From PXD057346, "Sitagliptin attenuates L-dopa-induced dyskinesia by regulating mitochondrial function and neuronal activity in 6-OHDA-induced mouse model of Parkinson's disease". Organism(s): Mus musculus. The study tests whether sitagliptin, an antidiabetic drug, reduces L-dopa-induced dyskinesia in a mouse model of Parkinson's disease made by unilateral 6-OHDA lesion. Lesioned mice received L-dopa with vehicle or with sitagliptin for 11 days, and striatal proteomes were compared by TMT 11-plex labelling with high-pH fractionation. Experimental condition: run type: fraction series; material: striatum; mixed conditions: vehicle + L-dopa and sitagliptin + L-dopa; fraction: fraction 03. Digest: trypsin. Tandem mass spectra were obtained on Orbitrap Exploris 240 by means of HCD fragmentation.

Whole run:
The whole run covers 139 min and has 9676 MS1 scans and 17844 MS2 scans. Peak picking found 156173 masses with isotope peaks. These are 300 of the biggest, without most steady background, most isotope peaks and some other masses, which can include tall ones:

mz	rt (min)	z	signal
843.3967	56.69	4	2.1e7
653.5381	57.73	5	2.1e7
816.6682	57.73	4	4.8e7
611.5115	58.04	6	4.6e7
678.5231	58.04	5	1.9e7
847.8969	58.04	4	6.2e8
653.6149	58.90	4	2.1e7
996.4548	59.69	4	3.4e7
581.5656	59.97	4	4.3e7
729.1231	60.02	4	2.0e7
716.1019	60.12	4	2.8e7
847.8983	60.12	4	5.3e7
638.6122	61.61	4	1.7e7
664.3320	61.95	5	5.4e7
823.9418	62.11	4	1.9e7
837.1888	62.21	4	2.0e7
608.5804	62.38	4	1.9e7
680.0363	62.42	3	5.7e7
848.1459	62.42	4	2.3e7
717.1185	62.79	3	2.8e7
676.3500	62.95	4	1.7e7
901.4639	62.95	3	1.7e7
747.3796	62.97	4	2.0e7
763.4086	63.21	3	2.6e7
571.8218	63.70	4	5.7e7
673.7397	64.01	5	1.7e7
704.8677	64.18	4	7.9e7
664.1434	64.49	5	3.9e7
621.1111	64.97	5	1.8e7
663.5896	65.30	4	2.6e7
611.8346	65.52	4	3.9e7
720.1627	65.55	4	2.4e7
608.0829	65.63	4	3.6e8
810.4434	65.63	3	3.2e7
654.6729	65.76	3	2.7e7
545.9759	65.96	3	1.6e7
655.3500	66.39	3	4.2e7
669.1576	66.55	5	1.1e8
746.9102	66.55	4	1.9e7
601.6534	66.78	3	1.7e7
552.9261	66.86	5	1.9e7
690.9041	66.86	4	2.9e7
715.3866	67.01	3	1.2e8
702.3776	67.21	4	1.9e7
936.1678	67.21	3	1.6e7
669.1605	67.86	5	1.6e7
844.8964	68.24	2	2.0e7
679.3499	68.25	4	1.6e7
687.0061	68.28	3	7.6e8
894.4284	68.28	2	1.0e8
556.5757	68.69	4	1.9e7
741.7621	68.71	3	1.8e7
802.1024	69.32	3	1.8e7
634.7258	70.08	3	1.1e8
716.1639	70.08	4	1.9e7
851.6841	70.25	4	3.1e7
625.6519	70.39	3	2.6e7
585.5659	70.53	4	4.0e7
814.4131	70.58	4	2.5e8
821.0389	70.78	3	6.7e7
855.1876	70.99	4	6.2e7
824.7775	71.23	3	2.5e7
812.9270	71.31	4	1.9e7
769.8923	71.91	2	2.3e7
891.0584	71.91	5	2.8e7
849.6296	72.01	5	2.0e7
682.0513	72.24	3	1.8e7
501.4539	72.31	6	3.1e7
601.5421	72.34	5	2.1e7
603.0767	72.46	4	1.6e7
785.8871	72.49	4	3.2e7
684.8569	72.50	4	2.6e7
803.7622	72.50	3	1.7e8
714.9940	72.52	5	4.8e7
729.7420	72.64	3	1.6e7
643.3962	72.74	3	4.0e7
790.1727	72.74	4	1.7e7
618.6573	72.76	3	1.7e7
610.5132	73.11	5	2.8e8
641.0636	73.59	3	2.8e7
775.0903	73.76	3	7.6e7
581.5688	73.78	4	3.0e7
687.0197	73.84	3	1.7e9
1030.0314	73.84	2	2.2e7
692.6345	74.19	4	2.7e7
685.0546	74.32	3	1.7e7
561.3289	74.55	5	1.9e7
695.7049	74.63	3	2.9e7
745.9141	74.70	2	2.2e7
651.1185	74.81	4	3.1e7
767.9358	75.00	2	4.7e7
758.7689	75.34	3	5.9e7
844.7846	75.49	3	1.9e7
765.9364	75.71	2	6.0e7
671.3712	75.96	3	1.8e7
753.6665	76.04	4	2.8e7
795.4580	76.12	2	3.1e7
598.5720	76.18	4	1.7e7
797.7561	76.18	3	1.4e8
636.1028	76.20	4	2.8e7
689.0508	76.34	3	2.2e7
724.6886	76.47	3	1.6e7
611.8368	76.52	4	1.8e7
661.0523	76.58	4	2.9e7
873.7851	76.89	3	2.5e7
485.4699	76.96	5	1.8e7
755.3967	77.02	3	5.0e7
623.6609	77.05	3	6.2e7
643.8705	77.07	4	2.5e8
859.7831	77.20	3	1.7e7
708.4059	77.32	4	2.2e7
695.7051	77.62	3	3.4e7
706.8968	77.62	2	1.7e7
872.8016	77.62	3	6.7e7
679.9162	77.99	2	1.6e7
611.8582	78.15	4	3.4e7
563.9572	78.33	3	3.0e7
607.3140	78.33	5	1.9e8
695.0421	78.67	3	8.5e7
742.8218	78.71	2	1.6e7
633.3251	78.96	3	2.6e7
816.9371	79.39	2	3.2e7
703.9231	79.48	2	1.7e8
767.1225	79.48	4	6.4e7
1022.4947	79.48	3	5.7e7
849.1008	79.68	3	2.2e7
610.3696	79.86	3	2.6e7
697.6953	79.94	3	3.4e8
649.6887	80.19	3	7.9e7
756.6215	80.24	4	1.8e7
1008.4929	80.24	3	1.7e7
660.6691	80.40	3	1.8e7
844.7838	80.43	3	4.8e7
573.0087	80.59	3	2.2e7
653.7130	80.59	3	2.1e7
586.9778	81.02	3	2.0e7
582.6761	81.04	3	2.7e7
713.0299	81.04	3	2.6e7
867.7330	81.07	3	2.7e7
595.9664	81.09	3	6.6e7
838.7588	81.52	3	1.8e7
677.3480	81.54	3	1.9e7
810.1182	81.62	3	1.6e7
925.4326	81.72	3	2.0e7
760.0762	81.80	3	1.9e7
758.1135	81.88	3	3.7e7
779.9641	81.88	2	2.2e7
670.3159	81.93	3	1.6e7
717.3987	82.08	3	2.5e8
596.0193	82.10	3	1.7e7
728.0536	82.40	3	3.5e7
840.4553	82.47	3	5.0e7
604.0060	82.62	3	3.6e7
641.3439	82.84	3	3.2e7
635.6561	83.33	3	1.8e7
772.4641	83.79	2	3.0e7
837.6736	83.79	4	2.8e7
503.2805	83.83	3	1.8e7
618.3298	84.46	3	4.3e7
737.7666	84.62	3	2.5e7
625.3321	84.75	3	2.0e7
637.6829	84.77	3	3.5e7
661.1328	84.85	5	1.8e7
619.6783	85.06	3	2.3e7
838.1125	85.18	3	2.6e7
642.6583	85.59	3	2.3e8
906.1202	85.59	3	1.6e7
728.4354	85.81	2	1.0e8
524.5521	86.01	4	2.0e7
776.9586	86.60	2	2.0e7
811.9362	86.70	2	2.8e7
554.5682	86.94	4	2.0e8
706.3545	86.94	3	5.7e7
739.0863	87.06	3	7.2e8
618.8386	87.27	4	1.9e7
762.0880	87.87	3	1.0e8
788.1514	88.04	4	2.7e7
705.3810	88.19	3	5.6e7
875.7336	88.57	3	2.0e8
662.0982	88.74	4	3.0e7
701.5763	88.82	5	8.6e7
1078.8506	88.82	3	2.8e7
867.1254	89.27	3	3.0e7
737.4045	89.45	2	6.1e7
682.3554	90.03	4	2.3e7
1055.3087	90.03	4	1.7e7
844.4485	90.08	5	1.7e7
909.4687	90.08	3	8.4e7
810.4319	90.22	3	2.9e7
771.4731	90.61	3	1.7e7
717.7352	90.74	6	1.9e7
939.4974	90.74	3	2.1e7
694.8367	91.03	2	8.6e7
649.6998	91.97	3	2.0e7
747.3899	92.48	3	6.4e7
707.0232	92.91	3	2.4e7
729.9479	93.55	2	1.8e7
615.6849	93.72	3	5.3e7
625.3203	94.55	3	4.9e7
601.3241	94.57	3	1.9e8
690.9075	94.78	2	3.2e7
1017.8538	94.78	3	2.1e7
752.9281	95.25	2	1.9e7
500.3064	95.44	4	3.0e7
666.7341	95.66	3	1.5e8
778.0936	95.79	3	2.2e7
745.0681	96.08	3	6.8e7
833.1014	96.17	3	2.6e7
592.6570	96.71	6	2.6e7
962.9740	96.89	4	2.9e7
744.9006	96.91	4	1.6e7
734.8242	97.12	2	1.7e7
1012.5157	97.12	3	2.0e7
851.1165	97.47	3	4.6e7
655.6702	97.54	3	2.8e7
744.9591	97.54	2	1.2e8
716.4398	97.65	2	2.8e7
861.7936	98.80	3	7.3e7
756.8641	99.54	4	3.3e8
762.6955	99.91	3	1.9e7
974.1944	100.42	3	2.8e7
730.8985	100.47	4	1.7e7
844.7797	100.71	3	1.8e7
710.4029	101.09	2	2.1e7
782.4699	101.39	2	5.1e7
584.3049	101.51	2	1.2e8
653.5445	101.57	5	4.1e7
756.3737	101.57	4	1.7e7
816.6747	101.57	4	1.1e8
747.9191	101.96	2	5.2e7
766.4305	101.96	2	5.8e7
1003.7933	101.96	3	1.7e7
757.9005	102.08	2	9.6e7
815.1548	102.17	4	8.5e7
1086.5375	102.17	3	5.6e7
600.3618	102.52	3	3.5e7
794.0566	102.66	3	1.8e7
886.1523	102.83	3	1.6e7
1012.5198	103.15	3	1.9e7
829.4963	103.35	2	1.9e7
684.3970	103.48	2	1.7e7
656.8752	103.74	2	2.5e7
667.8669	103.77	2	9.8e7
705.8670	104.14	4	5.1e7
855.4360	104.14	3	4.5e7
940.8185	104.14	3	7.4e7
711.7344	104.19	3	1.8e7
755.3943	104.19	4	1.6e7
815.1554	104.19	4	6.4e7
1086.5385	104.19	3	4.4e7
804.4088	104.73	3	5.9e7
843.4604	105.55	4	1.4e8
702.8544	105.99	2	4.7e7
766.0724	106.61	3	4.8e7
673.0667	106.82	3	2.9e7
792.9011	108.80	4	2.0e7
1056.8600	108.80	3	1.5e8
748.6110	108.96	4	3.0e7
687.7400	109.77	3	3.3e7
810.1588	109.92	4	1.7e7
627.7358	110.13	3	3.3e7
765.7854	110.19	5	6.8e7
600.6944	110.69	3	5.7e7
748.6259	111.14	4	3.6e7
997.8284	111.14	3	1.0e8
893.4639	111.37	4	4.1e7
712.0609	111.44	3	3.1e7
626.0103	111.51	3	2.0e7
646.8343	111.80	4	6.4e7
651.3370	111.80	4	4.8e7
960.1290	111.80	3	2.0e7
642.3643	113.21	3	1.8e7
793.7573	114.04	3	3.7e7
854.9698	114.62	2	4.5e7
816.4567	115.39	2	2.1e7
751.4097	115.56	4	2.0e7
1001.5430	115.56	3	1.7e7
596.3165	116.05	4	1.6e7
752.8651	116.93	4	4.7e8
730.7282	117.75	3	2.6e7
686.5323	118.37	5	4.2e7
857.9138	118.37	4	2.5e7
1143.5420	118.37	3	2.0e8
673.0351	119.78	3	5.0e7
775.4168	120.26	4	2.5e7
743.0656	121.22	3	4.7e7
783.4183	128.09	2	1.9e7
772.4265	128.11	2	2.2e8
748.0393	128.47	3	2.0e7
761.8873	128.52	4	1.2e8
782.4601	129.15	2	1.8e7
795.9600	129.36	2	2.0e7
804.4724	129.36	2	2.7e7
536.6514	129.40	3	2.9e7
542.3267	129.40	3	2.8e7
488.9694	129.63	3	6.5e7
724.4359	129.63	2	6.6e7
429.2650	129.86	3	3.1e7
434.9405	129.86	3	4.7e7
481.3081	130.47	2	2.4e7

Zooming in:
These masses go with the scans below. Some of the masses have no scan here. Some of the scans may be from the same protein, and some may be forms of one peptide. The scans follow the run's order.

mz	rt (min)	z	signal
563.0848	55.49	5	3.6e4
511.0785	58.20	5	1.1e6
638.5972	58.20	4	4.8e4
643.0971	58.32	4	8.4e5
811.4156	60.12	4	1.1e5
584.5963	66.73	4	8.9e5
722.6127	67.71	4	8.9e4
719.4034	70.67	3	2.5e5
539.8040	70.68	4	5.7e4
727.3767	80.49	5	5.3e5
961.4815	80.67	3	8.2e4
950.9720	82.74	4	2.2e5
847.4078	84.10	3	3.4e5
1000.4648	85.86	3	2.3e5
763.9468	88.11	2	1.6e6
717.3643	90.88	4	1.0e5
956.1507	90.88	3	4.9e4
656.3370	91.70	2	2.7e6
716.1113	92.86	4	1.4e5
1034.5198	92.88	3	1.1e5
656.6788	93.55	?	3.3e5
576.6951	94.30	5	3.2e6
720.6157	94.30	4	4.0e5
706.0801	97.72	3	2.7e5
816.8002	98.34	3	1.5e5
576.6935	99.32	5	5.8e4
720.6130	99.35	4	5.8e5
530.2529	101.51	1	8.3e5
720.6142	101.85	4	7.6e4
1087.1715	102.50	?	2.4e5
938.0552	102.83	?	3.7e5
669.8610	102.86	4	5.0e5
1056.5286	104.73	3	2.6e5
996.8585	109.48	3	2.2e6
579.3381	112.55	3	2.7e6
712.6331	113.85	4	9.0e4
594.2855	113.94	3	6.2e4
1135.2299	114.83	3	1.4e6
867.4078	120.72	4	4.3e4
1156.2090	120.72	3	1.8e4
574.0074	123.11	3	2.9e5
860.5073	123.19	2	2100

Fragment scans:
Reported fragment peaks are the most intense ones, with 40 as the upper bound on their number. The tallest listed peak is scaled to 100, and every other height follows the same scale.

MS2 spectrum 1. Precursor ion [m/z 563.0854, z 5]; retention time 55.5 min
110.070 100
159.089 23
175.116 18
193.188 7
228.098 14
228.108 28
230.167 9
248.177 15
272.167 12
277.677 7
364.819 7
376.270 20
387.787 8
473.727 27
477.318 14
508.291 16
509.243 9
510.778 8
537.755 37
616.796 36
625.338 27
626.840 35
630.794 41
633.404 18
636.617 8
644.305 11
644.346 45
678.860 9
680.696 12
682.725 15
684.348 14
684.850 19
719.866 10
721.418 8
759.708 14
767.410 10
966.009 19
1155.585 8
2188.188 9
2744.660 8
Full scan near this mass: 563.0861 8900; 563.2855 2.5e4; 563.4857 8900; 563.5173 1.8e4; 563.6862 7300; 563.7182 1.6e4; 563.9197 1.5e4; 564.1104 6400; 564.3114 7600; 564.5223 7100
First choice: (tmt)-GLDRC(cam)DAGWLADGSARYPIVHPR, strong, 90%
Fragment assignments: 110.070 immonium H, 630.794 b9^2, 537.755 b8^2, 626.840 y11^2, 473.727 b6^2, 159.089 immonium W, 684.850 y12^2 M+1, 175.116 y1, 508.291 y4, 684.348 y12^2, 272.167 y2, 644.305 b16^3, 767.410 y14-18^2, 719.866 y13^2, 509.243 b7^2, 230.167 tag ion, 510.778 y8-17^2

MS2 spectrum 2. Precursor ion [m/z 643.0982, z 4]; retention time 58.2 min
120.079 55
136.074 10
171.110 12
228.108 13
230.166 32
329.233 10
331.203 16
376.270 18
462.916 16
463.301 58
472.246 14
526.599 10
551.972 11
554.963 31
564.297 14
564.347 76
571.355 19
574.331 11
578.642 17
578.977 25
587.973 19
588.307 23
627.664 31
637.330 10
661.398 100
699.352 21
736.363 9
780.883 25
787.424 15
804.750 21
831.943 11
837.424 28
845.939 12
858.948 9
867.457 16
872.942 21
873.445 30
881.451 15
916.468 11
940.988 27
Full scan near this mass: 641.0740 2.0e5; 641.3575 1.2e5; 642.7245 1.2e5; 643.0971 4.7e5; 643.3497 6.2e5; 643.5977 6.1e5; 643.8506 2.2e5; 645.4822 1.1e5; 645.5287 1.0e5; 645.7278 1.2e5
First choice: (tmt)-VLESEEGRREYLAFPTSK(tmt), very strong, 99%
Fragment assignments: 661.398 y4, 564.347 y3, 463.301 y2, 120.079 immonium F, 230.166 tag ion, 873.445 b13-17^2 M+1, 837.424 b12-17^2, 780.883 b11-17^2, 588.307 b13^3 M+1, 699.352 b10-17^2, 872.942 b13-17^2, 571.355 b3, 587.973 b13^3, 376.270 y1, 331.203 y4^2, 881.451 b13^2, 787.424 b5, 564.297 b12^3, 472.246 b10^3, 845.939 b12^2, 551.972 y12^3, 916.468 b6, 329.233 b1, 136.074 immonium Y, 526.599 b11^3

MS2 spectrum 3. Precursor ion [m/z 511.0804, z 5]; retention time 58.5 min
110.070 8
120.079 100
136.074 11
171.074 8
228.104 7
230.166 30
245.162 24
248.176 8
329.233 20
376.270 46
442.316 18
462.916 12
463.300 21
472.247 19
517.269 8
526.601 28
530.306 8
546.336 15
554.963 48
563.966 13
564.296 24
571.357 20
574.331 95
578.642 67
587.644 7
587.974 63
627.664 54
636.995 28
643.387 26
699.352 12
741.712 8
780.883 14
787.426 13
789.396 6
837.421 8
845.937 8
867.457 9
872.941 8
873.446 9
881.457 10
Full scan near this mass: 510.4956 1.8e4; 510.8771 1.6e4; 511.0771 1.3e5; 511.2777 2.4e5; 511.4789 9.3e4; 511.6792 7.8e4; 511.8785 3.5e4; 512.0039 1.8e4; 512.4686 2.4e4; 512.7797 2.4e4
Relative to scan 2, the neutral mass is about 18.00 Da lighter. Shared peaks include scan 2's b10^3, b11^3, b12^2, b12^3, b13^2, b13^3, y1 and y2. Moved by the same mass: scan 2's y3 to 546.336, y4 to 643.387.
First choice: (tmt)-VLESEEGRREYLAFPT(-h2o)SK(tmt), strong, 85%
Fragment assignments: 120.079 immonium F, 587.974 b13^3, 376.270 y1, 230.166 tag ion, 636.995 b14^3, 526.601 b11^3, 643.387 y4, 564.296 b12^3, 463.300 y2, 571.357 b3, 329.233 b1, 472.247 b10^3, 442.316 b2, 546.336 y3, 780.883 b11-17^2, 787.426 b5, 699.352 b10-17^2, 136.074 immonium Y, 881.457 b13^2, 873.446 b13-17^2 M+1, 741.712 y17^3, 845.937 b12^2, 837.421 b12-17^2, 171.074 internal-T(-h2o)S, 872.941 b13-17^2, 789.396 b11^2

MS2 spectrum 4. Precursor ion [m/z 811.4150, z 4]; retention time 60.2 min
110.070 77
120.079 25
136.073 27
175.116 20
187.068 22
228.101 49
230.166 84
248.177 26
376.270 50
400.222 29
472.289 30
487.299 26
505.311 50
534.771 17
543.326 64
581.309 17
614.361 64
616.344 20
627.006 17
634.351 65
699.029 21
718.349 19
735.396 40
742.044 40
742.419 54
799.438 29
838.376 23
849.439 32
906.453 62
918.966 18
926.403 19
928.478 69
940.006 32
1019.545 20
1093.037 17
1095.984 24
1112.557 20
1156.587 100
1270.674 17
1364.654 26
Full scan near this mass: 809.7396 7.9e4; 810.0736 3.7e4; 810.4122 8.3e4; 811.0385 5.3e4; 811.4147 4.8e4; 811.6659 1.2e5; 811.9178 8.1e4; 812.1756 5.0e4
First choice: (tmt)-ELAAQGELDLHK(tmt)N(deam)SEELGNTEEK(tmt), very strong, 98%
Fragment assignments: 1156.587 b9, 230.166 tag ion, 110.070 immonium H, 928.478 b7, 634.351 y3, 543.326 b3, 614.361 b4, 906.453 y6, 742.419 b5, 376.270 y1, 505.311 y2, 735.396 y4, 742.044 b16^3, 940.006 b13^2, 849.439 y5, 472.289 b2, 799.438 b6, 1364.654 y10, 487.299 y2-18, 187.068 internal-GE, 699.029 b15^3, 616.344 y3-18, 1019.545 y7, 1112.557 b16^2, 918.966 y12^2, 1093.037 y15-17^2, 627.006 b13^3

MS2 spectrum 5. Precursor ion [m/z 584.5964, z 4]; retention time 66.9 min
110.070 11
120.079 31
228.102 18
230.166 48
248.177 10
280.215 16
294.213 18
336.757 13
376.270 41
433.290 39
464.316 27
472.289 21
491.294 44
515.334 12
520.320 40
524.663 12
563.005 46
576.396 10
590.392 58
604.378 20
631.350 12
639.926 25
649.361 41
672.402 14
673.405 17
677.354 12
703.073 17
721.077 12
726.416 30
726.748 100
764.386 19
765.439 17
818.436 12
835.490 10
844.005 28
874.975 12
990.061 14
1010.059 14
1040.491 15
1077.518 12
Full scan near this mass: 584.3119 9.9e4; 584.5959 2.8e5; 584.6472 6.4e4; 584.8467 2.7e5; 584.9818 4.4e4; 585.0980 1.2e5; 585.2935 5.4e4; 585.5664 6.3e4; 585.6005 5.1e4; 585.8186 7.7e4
First choice: (tmt)-K(tmt)ILNLRVFEDESGK(tmt), very strong, 99%
Fragment assignments: 590.392 b6-17^2, 230.166 tag ion, 563.005 b10^3, 649.361 y4, 376.270 y1, 520.320 y3, 433.290 y2, 120.079 immonium F, 844.005 b10^2, 464.316 b4^2, 639.926 b7-17^2, 764.386 y5, 294.213 b1^2, 1040.491 y7, 874.975 y13^2, 524.663 b9^3, 631.350 y4-18, 818.436 y12^2, 835.490 b10-17^2

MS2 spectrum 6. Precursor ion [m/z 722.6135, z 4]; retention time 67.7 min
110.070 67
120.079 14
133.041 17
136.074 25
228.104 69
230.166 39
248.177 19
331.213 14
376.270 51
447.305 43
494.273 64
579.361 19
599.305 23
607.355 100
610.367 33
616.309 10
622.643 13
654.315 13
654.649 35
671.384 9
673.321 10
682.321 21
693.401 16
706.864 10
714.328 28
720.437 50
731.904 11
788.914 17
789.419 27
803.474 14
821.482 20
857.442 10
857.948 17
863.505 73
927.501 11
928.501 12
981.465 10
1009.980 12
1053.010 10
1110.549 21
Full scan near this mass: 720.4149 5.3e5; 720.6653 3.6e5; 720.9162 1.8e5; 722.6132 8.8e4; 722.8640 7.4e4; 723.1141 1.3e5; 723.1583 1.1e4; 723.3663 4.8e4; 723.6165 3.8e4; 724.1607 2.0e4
First choice: (tmt)-TYILTC(cam)EHDVLRDDGIM(ox)YAK(tmt), very strong, 99%
Fragment assignments: 607.355 b3, 863.505 y6-64, 110.070 immonium H, 494.273 b2, 376.270 y1, 720.437 b4, 447.305 y2, 230.166 tag ion, 610.367 y3, 136.074 immonium Y, 1110.549 b7, 821.482 b5, 579.361 a3, 133.041 immonium C(cam), 693.401 y4-64, 331.213 b1, 803.474 b5-18, 654.315 b14^3, 928.501 y6 M+1, 927.501 y6, 673.321 b15^3

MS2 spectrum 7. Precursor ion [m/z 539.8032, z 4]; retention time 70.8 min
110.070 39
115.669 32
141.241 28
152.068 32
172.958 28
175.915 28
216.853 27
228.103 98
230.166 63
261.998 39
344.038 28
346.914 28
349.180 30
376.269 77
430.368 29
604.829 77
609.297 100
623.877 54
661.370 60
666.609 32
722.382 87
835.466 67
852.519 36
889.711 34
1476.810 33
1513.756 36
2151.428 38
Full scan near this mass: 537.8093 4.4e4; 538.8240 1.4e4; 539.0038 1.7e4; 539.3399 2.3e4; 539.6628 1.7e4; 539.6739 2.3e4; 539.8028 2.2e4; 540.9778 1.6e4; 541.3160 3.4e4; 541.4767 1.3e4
First choice: (tmt)-YESLLLEADC(cam)K(tmt)K(tmt), strong, 90%
Fragment assignments: 609.297 b3, 722.382 b4, 604.829 y6^2, 376.269 y1, 835.466 b5, 230.166 tag ion, 661.370 y7^2

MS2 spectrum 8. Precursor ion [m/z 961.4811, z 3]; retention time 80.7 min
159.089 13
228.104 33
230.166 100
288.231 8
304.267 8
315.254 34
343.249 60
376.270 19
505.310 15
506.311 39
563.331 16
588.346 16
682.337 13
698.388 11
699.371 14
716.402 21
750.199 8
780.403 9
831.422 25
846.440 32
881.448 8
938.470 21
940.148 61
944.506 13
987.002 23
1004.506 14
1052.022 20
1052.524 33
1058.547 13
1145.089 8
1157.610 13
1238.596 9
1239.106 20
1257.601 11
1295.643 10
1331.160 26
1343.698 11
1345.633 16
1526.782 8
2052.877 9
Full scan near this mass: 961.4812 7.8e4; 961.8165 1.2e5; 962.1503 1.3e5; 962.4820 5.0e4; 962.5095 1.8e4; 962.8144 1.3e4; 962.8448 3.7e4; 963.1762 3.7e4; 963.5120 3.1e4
First choice: (tmt)-IYGPADSASRDLWVNIDQM(ox)EK(tmt), strong, 90%
Fragment assignments: 230.166 tag ion, 940.148 prec-64^3, 343.249 b1, 506.311 b2, 315.254 a1, 1052.524 b17^2 M+1, 846.440 b6, 831.422 b13^2, 716.402 y4-64, 1052.022 b17^2, 376.270 y1, 1345.633 b11-17, 588.346 y3-64, 563.331 b3, 505.310 y2, 1004.506 b8, 159.089 immonium W, 1058.547 y7-64, 944.506 y6-64, 1343.698 y9-64, 780.403 y4

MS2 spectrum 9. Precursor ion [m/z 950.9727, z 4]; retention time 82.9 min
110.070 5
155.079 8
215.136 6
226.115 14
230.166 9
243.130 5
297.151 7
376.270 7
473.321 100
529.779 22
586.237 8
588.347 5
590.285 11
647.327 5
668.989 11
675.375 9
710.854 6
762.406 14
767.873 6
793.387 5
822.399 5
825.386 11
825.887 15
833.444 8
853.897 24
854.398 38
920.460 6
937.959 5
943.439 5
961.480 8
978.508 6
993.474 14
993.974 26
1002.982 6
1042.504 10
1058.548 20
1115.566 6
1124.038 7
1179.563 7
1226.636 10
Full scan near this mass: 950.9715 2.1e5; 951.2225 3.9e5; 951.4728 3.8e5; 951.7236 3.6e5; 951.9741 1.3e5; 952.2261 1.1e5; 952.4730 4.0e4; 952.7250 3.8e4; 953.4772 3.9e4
First choice: (tmt)-FGAYM(ox)QVHIQNDGPVTIELESPAPGAASSDPK(tmt), strong, 90%
Fragment assignments: 473.321 y2, 854.398 b13^2 M+1, 993.974 b16-17^2, 853.897 b13^2, 529.779 y9^2, 1058.548 y9, 825.887 b12^2 M+1, 993.474 b16-18^2, 762.406 y5, 226.115 internal-APG, 590.285 b8^2, 825.386 b12^2, 1042.504 b7, 1226.636 y11, 675.375 y4, 230.166 tag ion, 155.079 internal-GP, 833.444 y6, 297.151 internal-APGA, 376.270 y1, 1179.563 b8, 1115.566 b8-64, 767.873 b11^2, 215.136 internal-TI, 710.854 b10^2, 920.460 y25^3, 978.508 b7-64, 243.130 internal-IE, 110.070 immonium H, 588.347 y3, 943.439 b6

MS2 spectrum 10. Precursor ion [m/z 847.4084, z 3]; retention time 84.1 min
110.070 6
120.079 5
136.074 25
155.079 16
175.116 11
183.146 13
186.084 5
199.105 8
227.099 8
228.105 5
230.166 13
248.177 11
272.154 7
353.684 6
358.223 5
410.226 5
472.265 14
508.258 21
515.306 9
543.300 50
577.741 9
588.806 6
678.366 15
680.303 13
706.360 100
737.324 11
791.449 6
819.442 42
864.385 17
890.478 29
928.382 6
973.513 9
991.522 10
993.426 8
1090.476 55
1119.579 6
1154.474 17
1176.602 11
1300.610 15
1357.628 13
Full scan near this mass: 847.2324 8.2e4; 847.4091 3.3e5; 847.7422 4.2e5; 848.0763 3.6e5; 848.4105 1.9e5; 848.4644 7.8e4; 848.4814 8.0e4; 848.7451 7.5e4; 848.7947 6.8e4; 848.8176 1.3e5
First choice: (tmt)-QNAYIATQGPLPETM(ox)GDFWR, very strong, 99%
Fragment assignments: 706.360 b4, 1090.476 y9-64, 543.300 b3, 819.442 b5, 890.478 b6, 136.074 immonium Y, 508.258 y3, 864.385 y7-64, 1154.474 y9, 155.079 internal-GP, 1300.610 y11-64, 678.366 a4, 472.265 b2, 230.166 tag ion, 1357.628 y12-64, 680.303 y5, 1176.602 b9, 175.116 y1, 991.522 b7, 515.306 a3, 973.513 b7-18, 577.741 y9^2, 227.099 internal-PE, 993.426 y8-64, 199.105 internal-PE-28, 928.382 y7, 791.449 a5, 1119.579 b8, 120.079 immonium F, 186.084 internal-NA, 358.223 b1

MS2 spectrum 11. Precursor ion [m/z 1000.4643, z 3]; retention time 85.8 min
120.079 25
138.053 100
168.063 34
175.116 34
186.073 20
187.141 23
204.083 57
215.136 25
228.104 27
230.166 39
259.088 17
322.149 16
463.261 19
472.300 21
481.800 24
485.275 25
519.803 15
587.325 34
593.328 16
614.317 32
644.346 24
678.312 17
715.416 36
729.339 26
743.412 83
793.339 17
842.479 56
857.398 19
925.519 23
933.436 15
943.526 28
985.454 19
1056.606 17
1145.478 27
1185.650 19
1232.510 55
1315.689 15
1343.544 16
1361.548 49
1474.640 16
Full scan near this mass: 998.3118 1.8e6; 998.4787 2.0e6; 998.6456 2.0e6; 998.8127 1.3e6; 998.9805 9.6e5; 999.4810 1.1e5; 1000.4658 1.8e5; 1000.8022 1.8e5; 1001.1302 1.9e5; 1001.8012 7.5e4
First choice: NK(tmt)DGVVTIEEFIESC(cam)QQDENIM(ox)R, very strong, 99%
Fragment assignments: 743.412 b5, 842.479 b6, 1232.510 y10-64, 1361.548 y11-64, 230.166 tag ion, 715.416 a5, 587.325 b3, 175.116 y1, 614.317 y5-64, 943.526 b7, 1145.478 y9-64, 729.339 y6-64, 485.275 y4-64, 120.079 immonium F, 644.346 b4, 925.519 b7-18, 472.300 b2, 985.454 y8-64, 1185.650 b9, 463.261 b7-18^2, 857.398 y7-64, 793.339 y6, 678.312 y5, 1056.606 b8, 1474.640 y12-64, 322.149 y2, 593.328 b9^2, 519.803 b8-18^2

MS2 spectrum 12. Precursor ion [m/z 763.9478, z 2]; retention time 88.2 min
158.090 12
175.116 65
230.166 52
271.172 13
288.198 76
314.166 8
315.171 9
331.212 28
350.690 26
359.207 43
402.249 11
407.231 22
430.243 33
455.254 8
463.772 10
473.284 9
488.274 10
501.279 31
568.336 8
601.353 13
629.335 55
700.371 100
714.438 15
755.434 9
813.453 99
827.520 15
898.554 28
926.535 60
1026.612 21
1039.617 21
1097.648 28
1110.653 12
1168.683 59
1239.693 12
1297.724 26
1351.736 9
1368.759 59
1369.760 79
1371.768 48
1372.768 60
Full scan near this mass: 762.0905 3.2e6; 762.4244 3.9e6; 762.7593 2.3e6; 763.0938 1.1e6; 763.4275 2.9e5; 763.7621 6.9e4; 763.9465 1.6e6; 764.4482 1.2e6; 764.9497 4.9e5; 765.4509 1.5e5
First choice: (tmt)-EAAQALLLAELR, very strong, 99%
Fragment assignments: 700.371 b5, 813.453 b6, 288.198 y2, 175.116 y1, 926.535 b7, 1168.683 y11, 629.335 b4, 230.166 tag ion, 359.207 b1, 430.243 b2, 501.279 b3, 898.554 y8, 1097.648 y10, 331.212 a1, 1039.617 b8, 1026.612 y9, 827.520 y7, 714.438 y6, 271.172 y2-17, 601.353 y5, 158.090 y1-17, 1239.693 b10, 1110.653 b9, 402.249 a2, 488.274 y4, 473.284 a3, 755.434 prec-17^2, 314.166 internal-LAE

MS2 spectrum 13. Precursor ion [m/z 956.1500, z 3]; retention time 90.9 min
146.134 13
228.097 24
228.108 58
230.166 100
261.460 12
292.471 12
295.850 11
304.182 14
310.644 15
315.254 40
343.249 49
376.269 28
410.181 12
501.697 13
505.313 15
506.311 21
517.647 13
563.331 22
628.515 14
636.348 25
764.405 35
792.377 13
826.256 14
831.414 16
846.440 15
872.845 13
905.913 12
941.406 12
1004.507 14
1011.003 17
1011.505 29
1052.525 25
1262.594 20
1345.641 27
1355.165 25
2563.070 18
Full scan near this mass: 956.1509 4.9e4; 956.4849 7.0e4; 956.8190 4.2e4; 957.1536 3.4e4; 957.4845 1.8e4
Relative to scan 8, the neutral mass is about 15.99 Da lighter. The peaks in common include that scan's b1, b2, b3, b6, b8, b13^2, y1 and y2. Moved by the same mass: scan 8's y4 to 764.405.
First choice: (tmt)-IYGPADSASRDLWVNIDQMEK(tmt), very strong, 99%
Fragment assignments: 230.166 tag ion, 343.249 b1, 315.254 a1, 764.405 y4, 1011.505 y15^2 M+1, 376.269 y1, 1345.641 b11-17, 636.348 y3, 563.331 b3, 506.311 b2, 1262.594 y20^2, 1011.003 y15^2, 831.414 b13^2, 505.313 y2, 846.440 b6, 1004.507 b8

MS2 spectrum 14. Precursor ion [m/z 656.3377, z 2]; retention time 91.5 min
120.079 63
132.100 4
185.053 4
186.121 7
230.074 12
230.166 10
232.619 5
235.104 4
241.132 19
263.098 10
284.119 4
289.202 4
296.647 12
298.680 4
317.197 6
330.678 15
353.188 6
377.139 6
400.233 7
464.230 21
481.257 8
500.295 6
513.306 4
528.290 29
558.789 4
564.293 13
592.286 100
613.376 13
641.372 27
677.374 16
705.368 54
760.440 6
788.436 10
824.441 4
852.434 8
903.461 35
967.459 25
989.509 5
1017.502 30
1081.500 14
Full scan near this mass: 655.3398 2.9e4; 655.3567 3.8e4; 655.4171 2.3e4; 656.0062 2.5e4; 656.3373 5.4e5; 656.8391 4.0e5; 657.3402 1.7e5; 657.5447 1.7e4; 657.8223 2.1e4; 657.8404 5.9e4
First choice: (tmt)-SM(ox)QLFDNVI, very strong, 99%
Fragment assignments: 592.286 b3, 120.079 immonium F, 705.368 b4, 903.461 b6-64, 1017.502 b7-64, 528.290 b3-64, 641.372 b4-64, 967.459 b6, 464.230 b2, 677.374 a4, 1081.500 b7, 564.293 a3, 230.074 internal-DN, 788.436 b5-64, 263.098 internal-FD, 230.166 tag ion, 852.434 b5, 400.233 b2-64, 317.197 b1, 377.139 internal-FDN, 132.100 y1, 235.104 internal-FD-28, 289.202 a1, 824.441 a5

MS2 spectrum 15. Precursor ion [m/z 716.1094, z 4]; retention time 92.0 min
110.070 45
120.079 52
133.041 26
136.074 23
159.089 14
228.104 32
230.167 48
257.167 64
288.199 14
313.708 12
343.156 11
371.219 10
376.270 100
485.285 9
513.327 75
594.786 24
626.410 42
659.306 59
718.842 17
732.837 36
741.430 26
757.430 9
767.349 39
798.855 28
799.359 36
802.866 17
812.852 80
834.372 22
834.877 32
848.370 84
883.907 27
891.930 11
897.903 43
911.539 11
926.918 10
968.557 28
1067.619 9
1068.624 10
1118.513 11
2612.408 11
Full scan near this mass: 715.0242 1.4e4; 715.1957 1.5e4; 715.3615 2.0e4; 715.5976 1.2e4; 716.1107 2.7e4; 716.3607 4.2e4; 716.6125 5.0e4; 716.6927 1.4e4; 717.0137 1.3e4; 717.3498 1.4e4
First choice: (tmt)-DGDGRIS(-h2o)FEEFC(cam)AVVGGLDIHK(tmt), very weak, 35%; (tmt)-D(-h2o)GDGRISFEEFC(cam)AVVGGLDIHK(tmt), very weak, 20%; (tmt)-DGD(-h2o)GRISFEEFC(cam)AVVGGLDIHK(tmt), very weak, 20%; (tmt)-DGDGRISFE(-h2o)EFC(cam)AVVGGLDIHK(tmt), very weak, 10%
Fragment assignments (best match): 376.270 y1, 848.370 b13^2, 812.852 b12^2, 513.327 y2, 257.167 y2^2, 659.306 b10^2, 120.079 immonium F, 230.167 tag ion, 110.070 immonium H, 897.903 b14^2, 626.410 y3, 732.837 b11^2, 968.557 y7, 133.041 immonium C(cam), 741.430 y4, 594.786 b9^2, 313.708 y3^2, 1118.513 b19^2, 911.539 y6, 343.156 internal-GGLD, 1068.624 y8 M+1, 371.219 y4^2, 1067.619 y8

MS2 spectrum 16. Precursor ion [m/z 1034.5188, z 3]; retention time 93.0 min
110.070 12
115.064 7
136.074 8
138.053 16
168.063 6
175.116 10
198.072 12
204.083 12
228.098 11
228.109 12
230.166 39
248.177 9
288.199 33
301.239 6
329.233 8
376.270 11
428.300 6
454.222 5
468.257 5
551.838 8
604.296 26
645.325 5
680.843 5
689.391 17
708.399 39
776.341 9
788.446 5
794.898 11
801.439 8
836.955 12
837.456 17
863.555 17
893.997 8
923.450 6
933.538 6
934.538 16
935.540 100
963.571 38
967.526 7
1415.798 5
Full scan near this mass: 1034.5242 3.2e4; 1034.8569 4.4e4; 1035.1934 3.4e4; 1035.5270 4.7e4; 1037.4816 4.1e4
First choice: (tmt)-VVTEK(tmt)SPTDWALFTYEGN(deam)SNDIR, strong, 85%
Fragment assignments: 230.166 tag ion, 708.399 b9^2, 288.199 y2, 604.296 y5, 837.456 b11^2 M+1, 836.955 b11^2, 175.116 y1, 776.341 y7, 329.233 b1, 801.439 b10^2, 136.074 immonium Y, 551.838 b6^2, 301.239 a1, 428.300 b2, 1415.798 b9

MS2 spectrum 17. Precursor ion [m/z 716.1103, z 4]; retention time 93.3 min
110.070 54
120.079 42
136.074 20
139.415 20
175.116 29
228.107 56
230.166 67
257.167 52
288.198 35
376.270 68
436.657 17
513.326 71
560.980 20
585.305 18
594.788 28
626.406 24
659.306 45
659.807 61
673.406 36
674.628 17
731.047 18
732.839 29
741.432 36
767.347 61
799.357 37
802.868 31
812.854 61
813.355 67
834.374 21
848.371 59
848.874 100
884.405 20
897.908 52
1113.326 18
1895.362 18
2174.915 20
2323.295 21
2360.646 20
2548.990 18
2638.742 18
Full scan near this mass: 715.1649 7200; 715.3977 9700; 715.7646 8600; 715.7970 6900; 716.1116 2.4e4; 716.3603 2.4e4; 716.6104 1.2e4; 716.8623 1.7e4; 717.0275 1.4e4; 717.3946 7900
First choice: (tmt)-DGDGRIS(-h2o)FEEFC(cam)AVVGGLDIHK(tmt), very weak, 15%; (tmt)-D(-h2o)GDGRISFEEFC(cam)AVVGGLDIHK(tmt), very weak, 10%; (tmt)-DGD(-h2o)GRISFEEFC(cam)AVVGGLDIHK(tmt), very weak, 10%
Fragment assignments (best match): 848.874 b13^2 M+1, 513.326 y2, 376.270 y1, 230.166 tag ion, 813.355 b12^2 M+1, 812.854 b12^2, 659.807 b10^2 M+1, 848.371 b13^2, 110.070 immonium H, 897.908 b14^2, 257.167 y2^2, 659.306 b10^2, 120.079 immonium F, 741.432 y4, 732.839 b11^2, 594.788 b9^2, 626.406 y3

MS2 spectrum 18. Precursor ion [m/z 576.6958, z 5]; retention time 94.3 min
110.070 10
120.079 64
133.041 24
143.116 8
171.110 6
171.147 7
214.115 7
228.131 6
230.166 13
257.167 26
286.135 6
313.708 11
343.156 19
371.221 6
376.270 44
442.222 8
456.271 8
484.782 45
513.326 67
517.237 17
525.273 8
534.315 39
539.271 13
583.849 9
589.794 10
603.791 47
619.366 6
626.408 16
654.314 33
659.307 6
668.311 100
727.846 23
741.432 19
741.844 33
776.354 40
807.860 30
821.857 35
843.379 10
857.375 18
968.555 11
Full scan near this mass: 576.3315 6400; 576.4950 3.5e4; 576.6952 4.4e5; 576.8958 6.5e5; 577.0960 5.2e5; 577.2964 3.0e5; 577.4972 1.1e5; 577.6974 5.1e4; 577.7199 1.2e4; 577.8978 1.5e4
First choice: (tmt)-DGDGRISFEEFC(cam)AVVGGLDIHK(tmt), very strong, 99%
Fragment assignments: 668.311 b10^2, 513.326 y2, 120.079 immonium F, 603.791 b9^2, 484.782 y7^2, 376.270 y1, 534.315 y8^2, 821.857 b12^2, 741.844 b11^2, 257.167 y2^2, 133.041 immonium C(cam), 741.432 y4, 343.156 internal-GGLD, 857.375 b13^2, 517.237 b3, 626.408 y3, 230.166 tag ion, 539.271 b8^2, 968.555 y7, 313.708 y3^2, 110.070 immonium H, 583.849 y9^2, 143.116 internal-AV-28, 456.271 y6^2, 214.115 internal-VGG, 228.131 internal-GGL, 371.221 y4^2, 286.135 internal-GLD, 659.307 b10-18^2, 171.110 internal-AV, 619.366 y10^2

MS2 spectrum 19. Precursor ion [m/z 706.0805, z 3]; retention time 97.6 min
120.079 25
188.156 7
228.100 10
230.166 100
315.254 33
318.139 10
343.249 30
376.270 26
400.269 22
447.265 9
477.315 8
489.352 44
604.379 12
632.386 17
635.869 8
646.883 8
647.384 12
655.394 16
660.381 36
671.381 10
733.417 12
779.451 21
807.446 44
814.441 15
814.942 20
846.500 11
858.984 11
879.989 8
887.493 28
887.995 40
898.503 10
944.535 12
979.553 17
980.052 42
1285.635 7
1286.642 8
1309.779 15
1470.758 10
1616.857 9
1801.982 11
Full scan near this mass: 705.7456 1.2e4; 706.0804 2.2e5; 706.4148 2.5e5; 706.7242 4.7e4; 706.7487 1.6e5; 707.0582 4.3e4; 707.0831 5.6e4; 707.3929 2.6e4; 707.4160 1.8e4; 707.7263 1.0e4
First choice: (tmt)-IGPYFPPLRLEDLK(tmt), very strong, 99%
Fragment assignments: 230.166 tag ion, 807.446 b5, 489.352 y2, 887.995 y13^2 M+1, 660.381 b4, 315.254 a1, 343.249 b1, 887.493 y13^2, 376.270 y1, 120.079 immonium F, 400.269 b2, 779.451 a5, 814.942 b12^2 M+1, 632.386 a4, 655.394 y9^2, 1309.779 y9, 814.441 b12^2, 733.417 y4, 604.379 y3, 647.384 y9-17^2 M+1, 846.500 y5, 858.984 y12^2, 318.139 internal-GPY, 646.883 y9-17^2, 635.869 b9^2

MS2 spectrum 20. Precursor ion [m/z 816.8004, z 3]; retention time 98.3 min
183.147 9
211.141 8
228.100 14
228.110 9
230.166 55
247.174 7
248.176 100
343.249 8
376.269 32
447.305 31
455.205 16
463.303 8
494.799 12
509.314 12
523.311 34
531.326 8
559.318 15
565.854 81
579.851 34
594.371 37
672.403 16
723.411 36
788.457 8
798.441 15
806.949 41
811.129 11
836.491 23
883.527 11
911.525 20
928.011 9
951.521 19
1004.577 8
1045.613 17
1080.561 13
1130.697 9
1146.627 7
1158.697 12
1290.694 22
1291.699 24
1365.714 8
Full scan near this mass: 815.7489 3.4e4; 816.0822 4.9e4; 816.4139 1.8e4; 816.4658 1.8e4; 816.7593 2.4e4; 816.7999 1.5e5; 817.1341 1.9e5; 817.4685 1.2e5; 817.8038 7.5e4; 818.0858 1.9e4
First choice: unassigned

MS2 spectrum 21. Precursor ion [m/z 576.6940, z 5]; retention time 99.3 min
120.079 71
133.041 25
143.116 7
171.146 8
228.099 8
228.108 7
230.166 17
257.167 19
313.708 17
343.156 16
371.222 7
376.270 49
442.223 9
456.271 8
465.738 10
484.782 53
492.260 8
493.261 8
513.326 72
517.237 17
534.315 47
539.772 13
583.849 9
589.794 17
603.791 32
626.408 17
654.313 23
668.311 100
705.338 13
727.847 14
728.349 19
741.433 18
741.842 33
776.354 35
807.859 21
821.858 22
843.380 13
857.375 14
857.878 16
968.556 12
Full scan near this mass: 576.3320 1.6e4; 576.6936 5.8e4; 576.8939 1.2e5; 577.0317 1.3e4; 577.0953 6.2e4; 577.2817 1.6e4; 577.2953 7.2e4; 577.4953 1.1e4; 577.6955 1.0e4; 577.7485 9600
Same precursor as scan 18, but 5 min later. Shared peaks include scan 18's y3^2, y4, y4^2, y6^2, y7, y7^2, y8^2 and y9^2.
First choice: (tmt)-DGDGRISFEEFC(cam)AVVGGLDIHK(tmt), very strong, 99%
Fragment assignments: 668.311 b10^2, 513.326 y2, 120.079 immonium F, 484.782 y7^2, 376.270 y1, 534.315 y8^2, 741.842 b11^2, 603.791 b9^2, 133.041 immonium C(cam), 821.858 b12^2, 257.167 y2^2, 741.433 y4, 313.708 y3^2, 230.166 tag ion, 517.237 b3, 626.408 y3, 857.878 b13^2 M+1, 343.156 internal-GGLD, 857.375 b13^2, 968.556 y7, 465.738 b7^2, 583.849 y9^2, 456.271 y6^2, 371.222 y4^2

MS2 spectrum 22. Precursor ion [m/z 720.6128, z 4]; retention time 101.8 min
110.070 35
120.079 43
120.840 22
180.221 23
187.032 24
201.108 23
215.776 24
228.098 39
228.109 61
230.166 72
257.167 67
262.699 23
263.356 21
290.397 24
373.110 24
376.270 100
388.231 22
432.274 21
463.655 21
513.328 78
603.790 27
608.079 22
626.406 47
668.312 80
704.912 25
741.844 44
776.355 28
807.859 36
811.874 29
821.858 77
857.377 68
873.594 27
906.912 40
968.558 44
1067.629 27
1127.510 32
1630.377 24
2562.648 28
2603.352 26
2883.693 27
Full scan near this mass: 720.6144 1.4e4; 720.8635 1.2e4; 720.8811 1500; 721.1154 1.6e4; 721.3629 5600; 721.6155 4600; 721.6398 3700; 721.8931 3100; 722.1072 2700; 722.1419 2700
The same neutral mass as scan 21, in a different charge state, but 2 min later. Shared peaks include that scan's b11^2, b12^2, b13^2, y1, y2, y2^2, y3 and y7.
First choice: (tmt)-DGDGRISFEEFC(cam)AVVGGLDIHK(tmt), strong, 90%
Fragment assignments: 376.270 y1, 668.312 b10^2, 513.328 y2, 821.858 b12^2, 230.166 tag ion, 857.377 b13^2, 257.167 y2^2, 626.406 y3, 741.844 b11^2, 968.558 y7, 120.079 immonium F, 906.912 b14^2, 110.070 immonium H, 1127.510 b19^2, 603.790 b9^2, 1067.629 y8

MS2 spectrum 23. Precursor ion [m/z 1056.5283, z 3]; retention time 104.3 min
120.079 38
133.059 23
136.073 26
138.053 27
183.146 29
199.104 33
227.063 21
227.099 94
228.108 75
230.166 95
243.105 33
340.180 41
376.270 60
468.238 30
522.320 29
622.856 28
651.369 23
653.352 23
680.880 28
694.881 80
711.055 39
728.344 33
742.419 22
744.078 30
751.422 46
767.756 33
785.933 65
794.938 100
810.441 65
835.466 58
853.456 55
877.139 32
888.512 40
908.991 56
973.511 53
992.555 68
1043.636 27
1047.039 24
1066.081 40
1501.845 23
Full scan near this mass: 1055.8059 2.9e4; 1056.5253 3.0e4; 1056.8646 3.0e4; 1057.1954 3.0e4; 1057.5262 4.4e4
First choice: (tmt)-K(tmt)LDLDNSGSLSVEEFM(ox)SLPELQQN, strong, 90%
Fragment assignments: 794.938 b11^2, 230.166 tag ion, 227.099 internal-PE, 694.881 b9^2, 785.933 b11-18^2, 835.466 b12-18^2, 908.991 b13^2, 973.511 b14^2, 751.422 b10^2, 340.180 internal-LPE, 120.079 immonium F, 243.105 y2-18, 199.104 internal-PE-28, 728.344 y6, 468.238 internal-PELQ, 522.320 b5^2, 622.856 b7^2, 1043.636 b5, 1047.039 b15^2, 1501.845 b10, 651.369 b8^2, 133.059 y1, 742.419 b10-18^2

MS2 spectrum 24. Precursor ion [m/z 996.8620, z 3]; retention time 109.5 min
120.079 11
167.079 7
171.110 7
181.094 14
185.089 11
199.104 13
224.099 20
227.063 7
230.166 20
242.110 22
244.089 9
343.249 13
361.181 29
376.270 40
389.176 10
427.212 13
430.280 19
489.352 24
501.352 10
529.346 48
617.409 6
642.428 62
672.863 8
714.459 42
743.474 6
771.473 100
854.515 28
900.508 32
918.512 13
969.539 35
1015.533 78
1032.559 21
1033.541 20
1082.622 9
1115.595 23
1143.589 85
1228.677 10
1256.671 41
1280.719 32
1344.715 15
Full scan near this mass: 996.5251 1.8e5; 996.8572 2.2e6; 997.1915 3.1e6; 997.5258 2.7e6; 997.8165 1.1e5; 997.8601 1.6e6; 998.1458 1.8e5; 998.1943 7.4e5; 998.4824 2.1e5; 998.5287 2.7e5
First choice: (tmt)-LSVLEEDQLPSGFPTIDM(ox)GPQLK(tmt), very strong, 99%
Fragment assignments: 771.473 b5, 1143.589 b8, 1015.533 b7, 642.428 b4, 529.346 b3, 714.459 y4, 1256.671 b9, 376.270 y1, 969.539 y7-64, 900.508 b6, 1280.719 y10-64, 854.515 y6-64, 489.352 y2, 1115.595 a8, 242.110 internal-PSG, 230.166 tag ion, 1033.541 y7, 224.099 internal-PSG-18, 430.280 b2, 1344.715 y10, 181.094 internal-PT-18, 199.104 internal-PT, 427.212 internal-PTID, 918.512 y6, 343.249 b1, 185.089 internal-PS, 120.079 immonium F, 389.176 internal-PSGF, 1228.677 a9, 501.352 a3, 244.089 internal-DQ, 1082.622 y8-64, 672.863 y10^2, 167.079 internal-PS-18, 171.110 internal-PT-28, 743.474 a5, 617.409 y3

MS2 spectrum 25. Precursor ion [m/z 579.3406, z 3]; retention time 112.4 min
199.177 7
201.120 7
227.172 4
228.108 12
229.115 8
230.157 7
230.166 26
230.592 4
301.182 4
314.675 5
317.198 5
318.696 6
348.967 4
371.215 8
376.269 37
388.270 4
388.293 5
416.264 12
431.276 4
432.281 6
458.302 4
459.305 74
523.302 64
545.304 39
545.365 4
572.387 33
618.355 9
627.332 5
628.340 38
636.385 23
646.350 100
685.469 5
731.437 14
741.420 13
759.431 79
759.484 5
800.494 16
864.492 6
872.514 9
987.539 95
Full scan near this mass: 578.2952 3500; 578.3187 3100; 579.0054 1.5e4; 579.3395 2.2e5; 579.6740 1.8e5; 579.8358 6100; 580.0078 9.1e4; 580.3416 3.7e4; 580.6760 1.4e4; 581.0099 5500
First choice: (tmt)-SVETLLDLIM(ox)K(tmt), very strong, 99%
Fragment assignments: 646.350 b4, 987.539 b7, 759.431 b5, 459.305 y2-64, 523.302 y2, 545.304 b3, 628.340 b4-18, 376.269 y1, 572.387 y3-64, 230.166 tag ion, 636.385 y3, 800.494 y5-64, 731.437 a5, 741.420 b5-18, 416.264 b2, 872.514 b6, 618.355 a4, 229.115 internal-VE, 199.177 internal-LL-28, 201.120 internal-VE-28, 864.492 y5, 318.696 y3^2, 317.198 b1, 685.469 y4-64, 388.270 a2, 227.172 internal-LL

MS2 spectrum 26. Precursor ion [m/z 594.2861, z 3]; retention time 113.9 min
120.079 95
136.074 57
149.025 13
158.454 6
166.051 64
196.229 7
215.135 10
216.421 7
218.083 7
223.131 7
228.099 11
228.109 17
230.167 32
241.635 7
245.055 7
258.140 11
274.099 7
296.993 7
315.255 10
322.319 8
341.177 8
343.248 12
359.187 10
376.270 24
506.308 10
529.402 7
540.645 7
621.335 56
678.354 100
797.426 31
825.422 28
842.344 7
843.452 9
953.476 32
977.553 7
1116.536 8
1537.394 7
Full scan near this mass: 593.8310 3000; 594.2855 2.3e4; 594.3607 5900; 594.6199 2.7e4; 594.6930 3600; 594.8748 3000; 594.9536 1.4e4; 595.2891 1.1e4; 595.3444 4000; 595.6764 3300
First choice: (tmt)-LYDGFQYLTN(deam)GIM(ox), strong, 90%
Fragment assignments: 678.354 b4, 120.079 immonium F, 166.051 y1, 136.074 immonium Y, 621.335 b3, 953.476 b6, 230.167 tag ion, 797.426 a5, 825.422 b5, 343.248 b1, 315.255 a1, 215.135 y2-64, 506.308 b2, 1116.536 b7, 274.099 internal-TN(deam)G

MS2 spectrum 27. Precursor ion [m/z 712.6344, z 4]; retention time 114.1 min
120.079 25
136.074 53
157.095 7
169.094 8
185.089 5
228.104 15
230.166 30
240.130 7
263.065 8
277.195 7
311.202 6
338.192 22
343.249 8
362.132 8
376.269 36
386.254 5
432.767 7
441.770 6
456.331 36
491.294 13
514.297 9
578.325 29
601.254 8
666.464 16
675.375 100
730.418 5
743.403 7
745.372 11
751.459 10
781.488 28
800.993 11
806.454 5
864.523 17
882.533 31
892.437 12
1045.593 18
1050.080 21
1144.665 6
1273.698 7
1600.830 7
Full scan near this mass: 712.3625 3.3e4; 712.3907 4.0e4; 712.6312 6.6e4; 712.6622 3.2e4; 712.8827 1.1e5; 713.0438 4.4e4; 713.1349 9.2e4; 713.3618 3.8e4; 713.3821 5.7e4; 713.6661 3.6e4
First choice: (tmt)-LLPLDTYVESPAAVM(ox)DLVPSDK(tmt), very strong, 99%
Fragment assignments: 675.375 y4, 136.074 immonium Y, 456.331 b2, 376.269 y1, 882.533 b6, 230.166 tag ion, 578.325 y3, 781.488 b5, 338.192 y4^2, 1045.593 b7, 864.523 b6-18, 666.464 b4, 491.294 y2, 362.132 internal-VM(ox)D, 343.249 b1, 263.065 internal-M(ox)D, 169.094 internal-PA, 601.254 internal-PAAVM(ox)D, 240.130 internal-PAA, 157.095 internal-SP-28, 1273.698 b9, 1144.665 b8, 185.089 internal-SP

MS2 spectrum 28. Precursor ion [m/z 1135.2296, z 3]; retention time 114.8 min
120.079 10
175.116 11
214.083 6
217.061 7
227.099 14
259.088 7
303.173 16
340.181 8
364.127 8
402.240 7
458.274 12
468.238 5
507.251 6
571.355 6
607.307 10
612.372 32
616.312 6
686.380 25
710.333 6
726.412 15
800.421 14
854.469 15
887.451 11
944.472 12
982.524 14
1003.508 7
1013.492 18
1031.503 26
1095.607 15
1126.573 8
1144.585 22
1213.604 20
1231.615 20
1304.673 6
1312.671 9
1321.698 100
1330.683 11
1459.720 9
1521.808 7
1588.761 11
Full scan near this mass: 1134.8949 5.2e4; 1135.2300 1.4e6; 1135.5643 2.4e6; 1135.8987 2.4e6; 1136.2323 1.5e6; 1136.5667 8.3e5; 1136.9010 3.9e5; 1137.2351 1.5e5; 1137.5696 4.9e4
First choice: (tmt)-LDLDNSGSLSVEEFM(ox)SLPELQQNPLVQR, very strong, 99%
Fragment assignments: 1321.698 y11, 612.372 y5, 1031.503 b8, 686.380 b4, 1144.585 b9, 1213.604 b10-18, 1231.615 b10, 1013.492 b8-18, 303.173 y2, 1095.607 y9, 854.469 y7, 726.412 y6, 982.524 y8, 227.099 internal-PE, 800.421 b5, 944.472 b7, 458.274 b2, 887.451 b6, 1330.683 b11, 1588.761 b13, 175.116 y1, 120.079 immonium F, 1459.720 b12, 1312.671 b11-18, 340.181 internal-LPE, 1126.573 b9-18, 259.088 internal-EE, 1521.808 y13, 1003.508 a8, 402.240 y3, 571.355 b3, 1304.673 y11-17, 710.333 internal-PELQQN, 468.238 internal-PELQ

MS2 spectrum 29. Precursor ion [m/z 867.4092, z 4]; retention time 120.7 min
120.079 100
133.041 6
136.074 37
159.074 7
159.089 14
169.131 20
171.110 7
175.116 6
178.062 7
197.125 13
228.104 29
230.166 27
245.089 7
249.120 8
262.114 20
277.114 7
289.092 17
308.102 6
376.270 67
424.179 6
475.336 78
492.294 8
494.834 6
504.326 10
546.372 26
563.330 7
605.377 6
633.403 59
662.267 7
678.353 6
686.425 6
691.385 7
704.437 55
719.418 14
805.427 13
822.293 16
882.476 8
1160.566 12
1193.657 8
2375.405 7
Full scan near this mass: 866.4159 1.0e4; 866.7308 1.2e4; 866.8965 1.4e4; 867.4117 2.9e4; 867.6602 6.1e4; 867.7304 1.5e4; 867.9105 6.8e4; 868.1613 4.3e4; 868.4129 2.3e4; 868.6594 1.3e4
First choice: FNVGEDC(cam)PVFDGLFEFC(cam)QLSTGGSVASAVK(tmt), strong, 90%
Fragment assignments: 120.079 immonium F, 475.336 y2, 376.270 y1, 633.403 y4, 704.437 y5, 230.166 tag ion, 546.372 y3, 169.131 internal-PV-28, 262.114 b2, 289.092 internal-C(cam)Q, 822.293 b7, 197.125 internal-PV, 249.120 internal-FE-28, 171.110 internal-GL, 277.114 internal-FE, 159.074 internal-TG, 662.267 b6, 245.089 b2-17, 308.102 internal-FC(cam), 133.041 immonium C(cam), 686.425 y5-18, 424.179 internal-FEF

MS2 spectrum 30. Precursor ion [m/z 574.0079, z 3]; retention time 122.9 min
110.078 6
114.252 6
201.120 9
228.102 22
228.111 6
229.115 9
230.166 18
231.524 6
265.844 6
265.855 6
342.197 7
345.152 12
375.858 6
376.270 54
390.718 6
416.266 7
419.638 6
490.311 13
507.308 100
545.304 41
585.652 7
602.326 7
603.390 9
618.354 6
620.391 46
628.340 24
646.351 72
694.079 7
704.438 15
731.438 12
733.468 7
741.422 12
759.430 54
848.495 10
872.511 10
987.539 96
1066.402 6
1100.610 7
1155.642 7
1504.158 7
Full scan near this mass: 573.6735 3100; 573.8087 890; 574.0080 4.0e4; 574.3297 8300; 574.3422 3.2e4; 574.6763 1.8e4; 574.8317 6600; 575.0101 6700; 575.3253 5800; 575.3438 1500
Relative to scan 25, this peptide measures about 16.00 Da lighter. Recurring here: that scan's b2, b3, b4, b5, b6, b7 and y1. Shifted by that mass: that scan's y2 to 507.308, y3 to 620.391, y5 to 848.495.
First choice: (tmt)-SVETLLDLIMK(tmt), very strong, 99%
Fragment assignments: 507.308 y2, 987.539 b7, 646.351 b4, 376.270 y1, 759.430 b5, 620.391 y3, 545.304 b3, 628.340 b4-18, 230.166 tag ion, 731.438 a5, 741.422 b5-18, 872.511 b6, 848.495 y5, 201.120 internal-VE-28, 229.115 internal-VE, 416.266 b2, 342.197 internal-LLD, 733.468 y4, 618.354 a4

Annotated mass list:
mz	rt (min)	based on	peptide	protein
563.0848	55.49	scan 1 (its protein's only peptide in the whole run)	(tmt)-GLDRC(cam)DAGWLADGSARYPIVHPR	Hapln3 (rests on one peptide)
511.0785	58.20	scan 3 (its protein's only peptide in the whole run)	(tmt)-VLESEEGRREYLAFPT(-h2o)SK(tmt)	Smpd3 (rests on one peptide)
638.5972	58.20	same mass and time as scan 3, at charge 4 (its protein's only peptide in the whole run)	(tmt)-VLESEEGRREYLAFPT(-h2o)SK(tmt)	Smpd3 (rests on one peptide)
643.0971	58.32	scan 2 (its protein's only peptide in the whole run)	(tmt)-VLESEEGRREYLAFPTSK(tmt)	Smpd3 (rests on one peptide)
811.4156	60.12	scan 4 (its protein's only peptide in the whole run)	(tmt)-ELAAQGELDLHK(tmt)N(deam)SEELGNTEEK(tmt)	Pde1a (rests on one peptide)
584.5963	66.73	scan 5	(tmt)-K(tmt)ILNLRVFEDESGK(tmt)	Dtd1
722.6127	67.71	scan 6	(tmt)-TYILTC(cam)EHDVLRDDGIM(ox)YAK(tmt)	Nceh1
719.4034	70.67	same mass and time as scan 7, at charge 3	(tmt)-YESLLLEADC(cam)K(tmt)K(tmt)	Fuom
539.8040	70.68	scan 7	(tmt)-YESLLLEADC(cam)K(tmt)K(tmt)	Fuom
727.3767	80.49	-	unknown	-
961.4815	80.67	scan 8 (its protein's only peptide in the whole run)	(tmt)-IYGPADSASRDLWVNIDQM(ox)EK(tmt)	Plxdc2 (rests on one peptide)
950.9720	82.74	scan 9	(tmt)-FGAYM(ox)QVHIQNDGPVTIELESPAPGAASSDPK(tmt)	Dtd1
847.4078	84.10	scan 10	(tmt)-QNAYIATQGPLPETM(ox)GDFWR	Ptprf
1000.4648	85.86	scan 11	NK(tmt)DGVVTIEEFIESC(cam)QQDENIM(ox)R	Kcnip2
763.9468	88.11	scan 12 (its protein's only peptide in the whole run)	(tmt)-EAAQALLLAELR	Wdr7 (rests on one peptide)
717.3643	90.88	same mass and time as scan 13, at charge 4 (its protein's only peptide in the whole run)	(tmt)-IYGPADSASRDLWVNIDQMEK(tmt)	Plxdc2 (rests on one peptide)
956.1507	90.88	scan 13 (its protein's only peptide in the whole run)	(tmt)-IYGPADSASRDLWVNIDQMEK(tmt)	Plxdc2 (rests on one peptide)
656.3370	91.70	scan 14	(tmt)-SM(ox)QLFDNVI	Kcnip2
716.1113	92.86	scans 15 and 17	(tmt)-DGDGRIS(-h2o)FEEFC(cam)AVVGGLDIHK(tmt) (site uncertain)	Ppp3r1
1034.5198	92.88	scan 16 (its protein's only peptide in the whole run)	(tmt)-VVTEK(tmt)SPTDWALFTYEGN(deam)SNDIR	Dbnl (rests on one peptide)
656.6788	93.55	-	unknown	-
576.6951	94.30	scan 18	(tmt)-DGDGRISFEEFC(cam)AVVGGLDIHK(tmt)	Ppp3r1
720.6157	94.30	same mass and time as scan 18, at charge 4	(tmt)-DGDGRISFEEFC(cam)AVVGGLDIHK(tmt)	Ppp3r1
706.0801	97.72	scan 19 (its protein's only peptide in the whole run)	(tmt)-IGPYFPPLRLEDLK(tmt)	Lmf1 (rests on one peptide)
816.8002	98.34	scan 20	unknown	-
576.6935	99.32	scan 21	(tmt)-DGDGRISFEEFC(cam)AVVGGLDIHK(tmt)	Ppp3r1
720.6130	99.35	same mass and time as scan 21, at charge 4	(tmt)-DGDGRISFEEFC(cam)AVVGGLDIHK(tmt)	Ppp3r1
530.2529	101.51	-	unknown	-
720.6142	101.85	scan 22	(tmt)-DGDGRISFEEFC(cam)AVVGGLDIHK(tmt)	Ppp3r1
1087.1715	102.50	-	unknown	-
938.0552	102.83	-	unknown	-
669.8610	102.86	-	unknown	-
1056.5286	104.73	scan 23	(tmt)-K(tmt)LDLDNSGSLSVEEFM(ox)SLPELQQN	Ppp3r1
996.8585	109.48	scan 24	(tmt)-LSVLEEDQLPSGFPTIDM(ox)GPQLK(tmt)	Ptprf
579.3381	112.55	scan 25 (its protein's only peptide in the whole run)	(tmt)-SVETLLDLIM(ox)K(tmt)	Rab27b (rests on one peptide)
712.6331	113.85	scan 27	(tmt)-LLPLDTYVESPAAVM(ox)DLVPSDK(tmt)	Fuom
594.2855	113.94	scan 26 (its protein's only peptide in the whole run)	(tmt)-LYDGFQYLTN(deam)GIM(ox)	Pi4kb (rests on one peptide)
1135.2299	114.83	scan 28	(tmt)-LDLDNSGSLSVEEFM(ox)SLPELQQNPLVQR	Ppp3r1
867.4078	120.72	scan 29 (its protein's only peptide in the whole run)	FNVGEDC(cam)PVFDGLFEFC(cam)QLSTGGSVASAVK(tmt)	Hdac1 (rests on one peptide)
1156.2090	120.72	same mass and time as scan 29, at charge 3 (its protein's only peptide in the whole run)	FNVGEDC(cam)PVFDGLFEFC(cam)QLSTGGSVASAVK(tmt)	Hdac1 (rests on one peptide)
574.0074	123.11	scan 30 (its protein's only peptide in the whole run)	(tmt)-SVETLLDLIMK(tmt)	Rab27b (rests on one peptide)
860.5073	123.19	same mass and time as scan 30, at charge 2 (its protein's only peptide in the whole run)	(tmt)-SVETLLDLIMK(tmt)	Rab27b (rests on one peptide)

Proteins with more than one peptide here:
- Scans 5 and 9: 2 peptides of D-aminoacyl-tRNA deacylase 1 (Dtd1, Q9DD18). These scans cover residues 48-61 and 127-158 of its 209 residues.
- Scans 7 and 27: 2 peptides of Fucose mutarotase (Fuom, Q8R2K1). These scans cover residues 65-86 and 98-109 of its 153 residues.
- Scans 10 and 24: 2 peptides of Receptor-type tyrosine-protein phosphatase F (Ptprf, A2A8L5). These scans cover residues 122-144 and 1408-1427 of its 1898 residues.
- Scans 11 and 14: 2 peptides of A-type potassium channel modulatory protein KCNIP2 (Kcnip2, Q9JJ69). These scans cover residues 239-270 of its 270 residues.
- Scans 15, 18, 21, 22, 23 and 28: 3 peptides of Calcineurin subunit B type 1 (Ppp3r1, Q63810). These scans cover residues 29-57 and 143-164 of its 170 residues. Scan 17 may belong here too.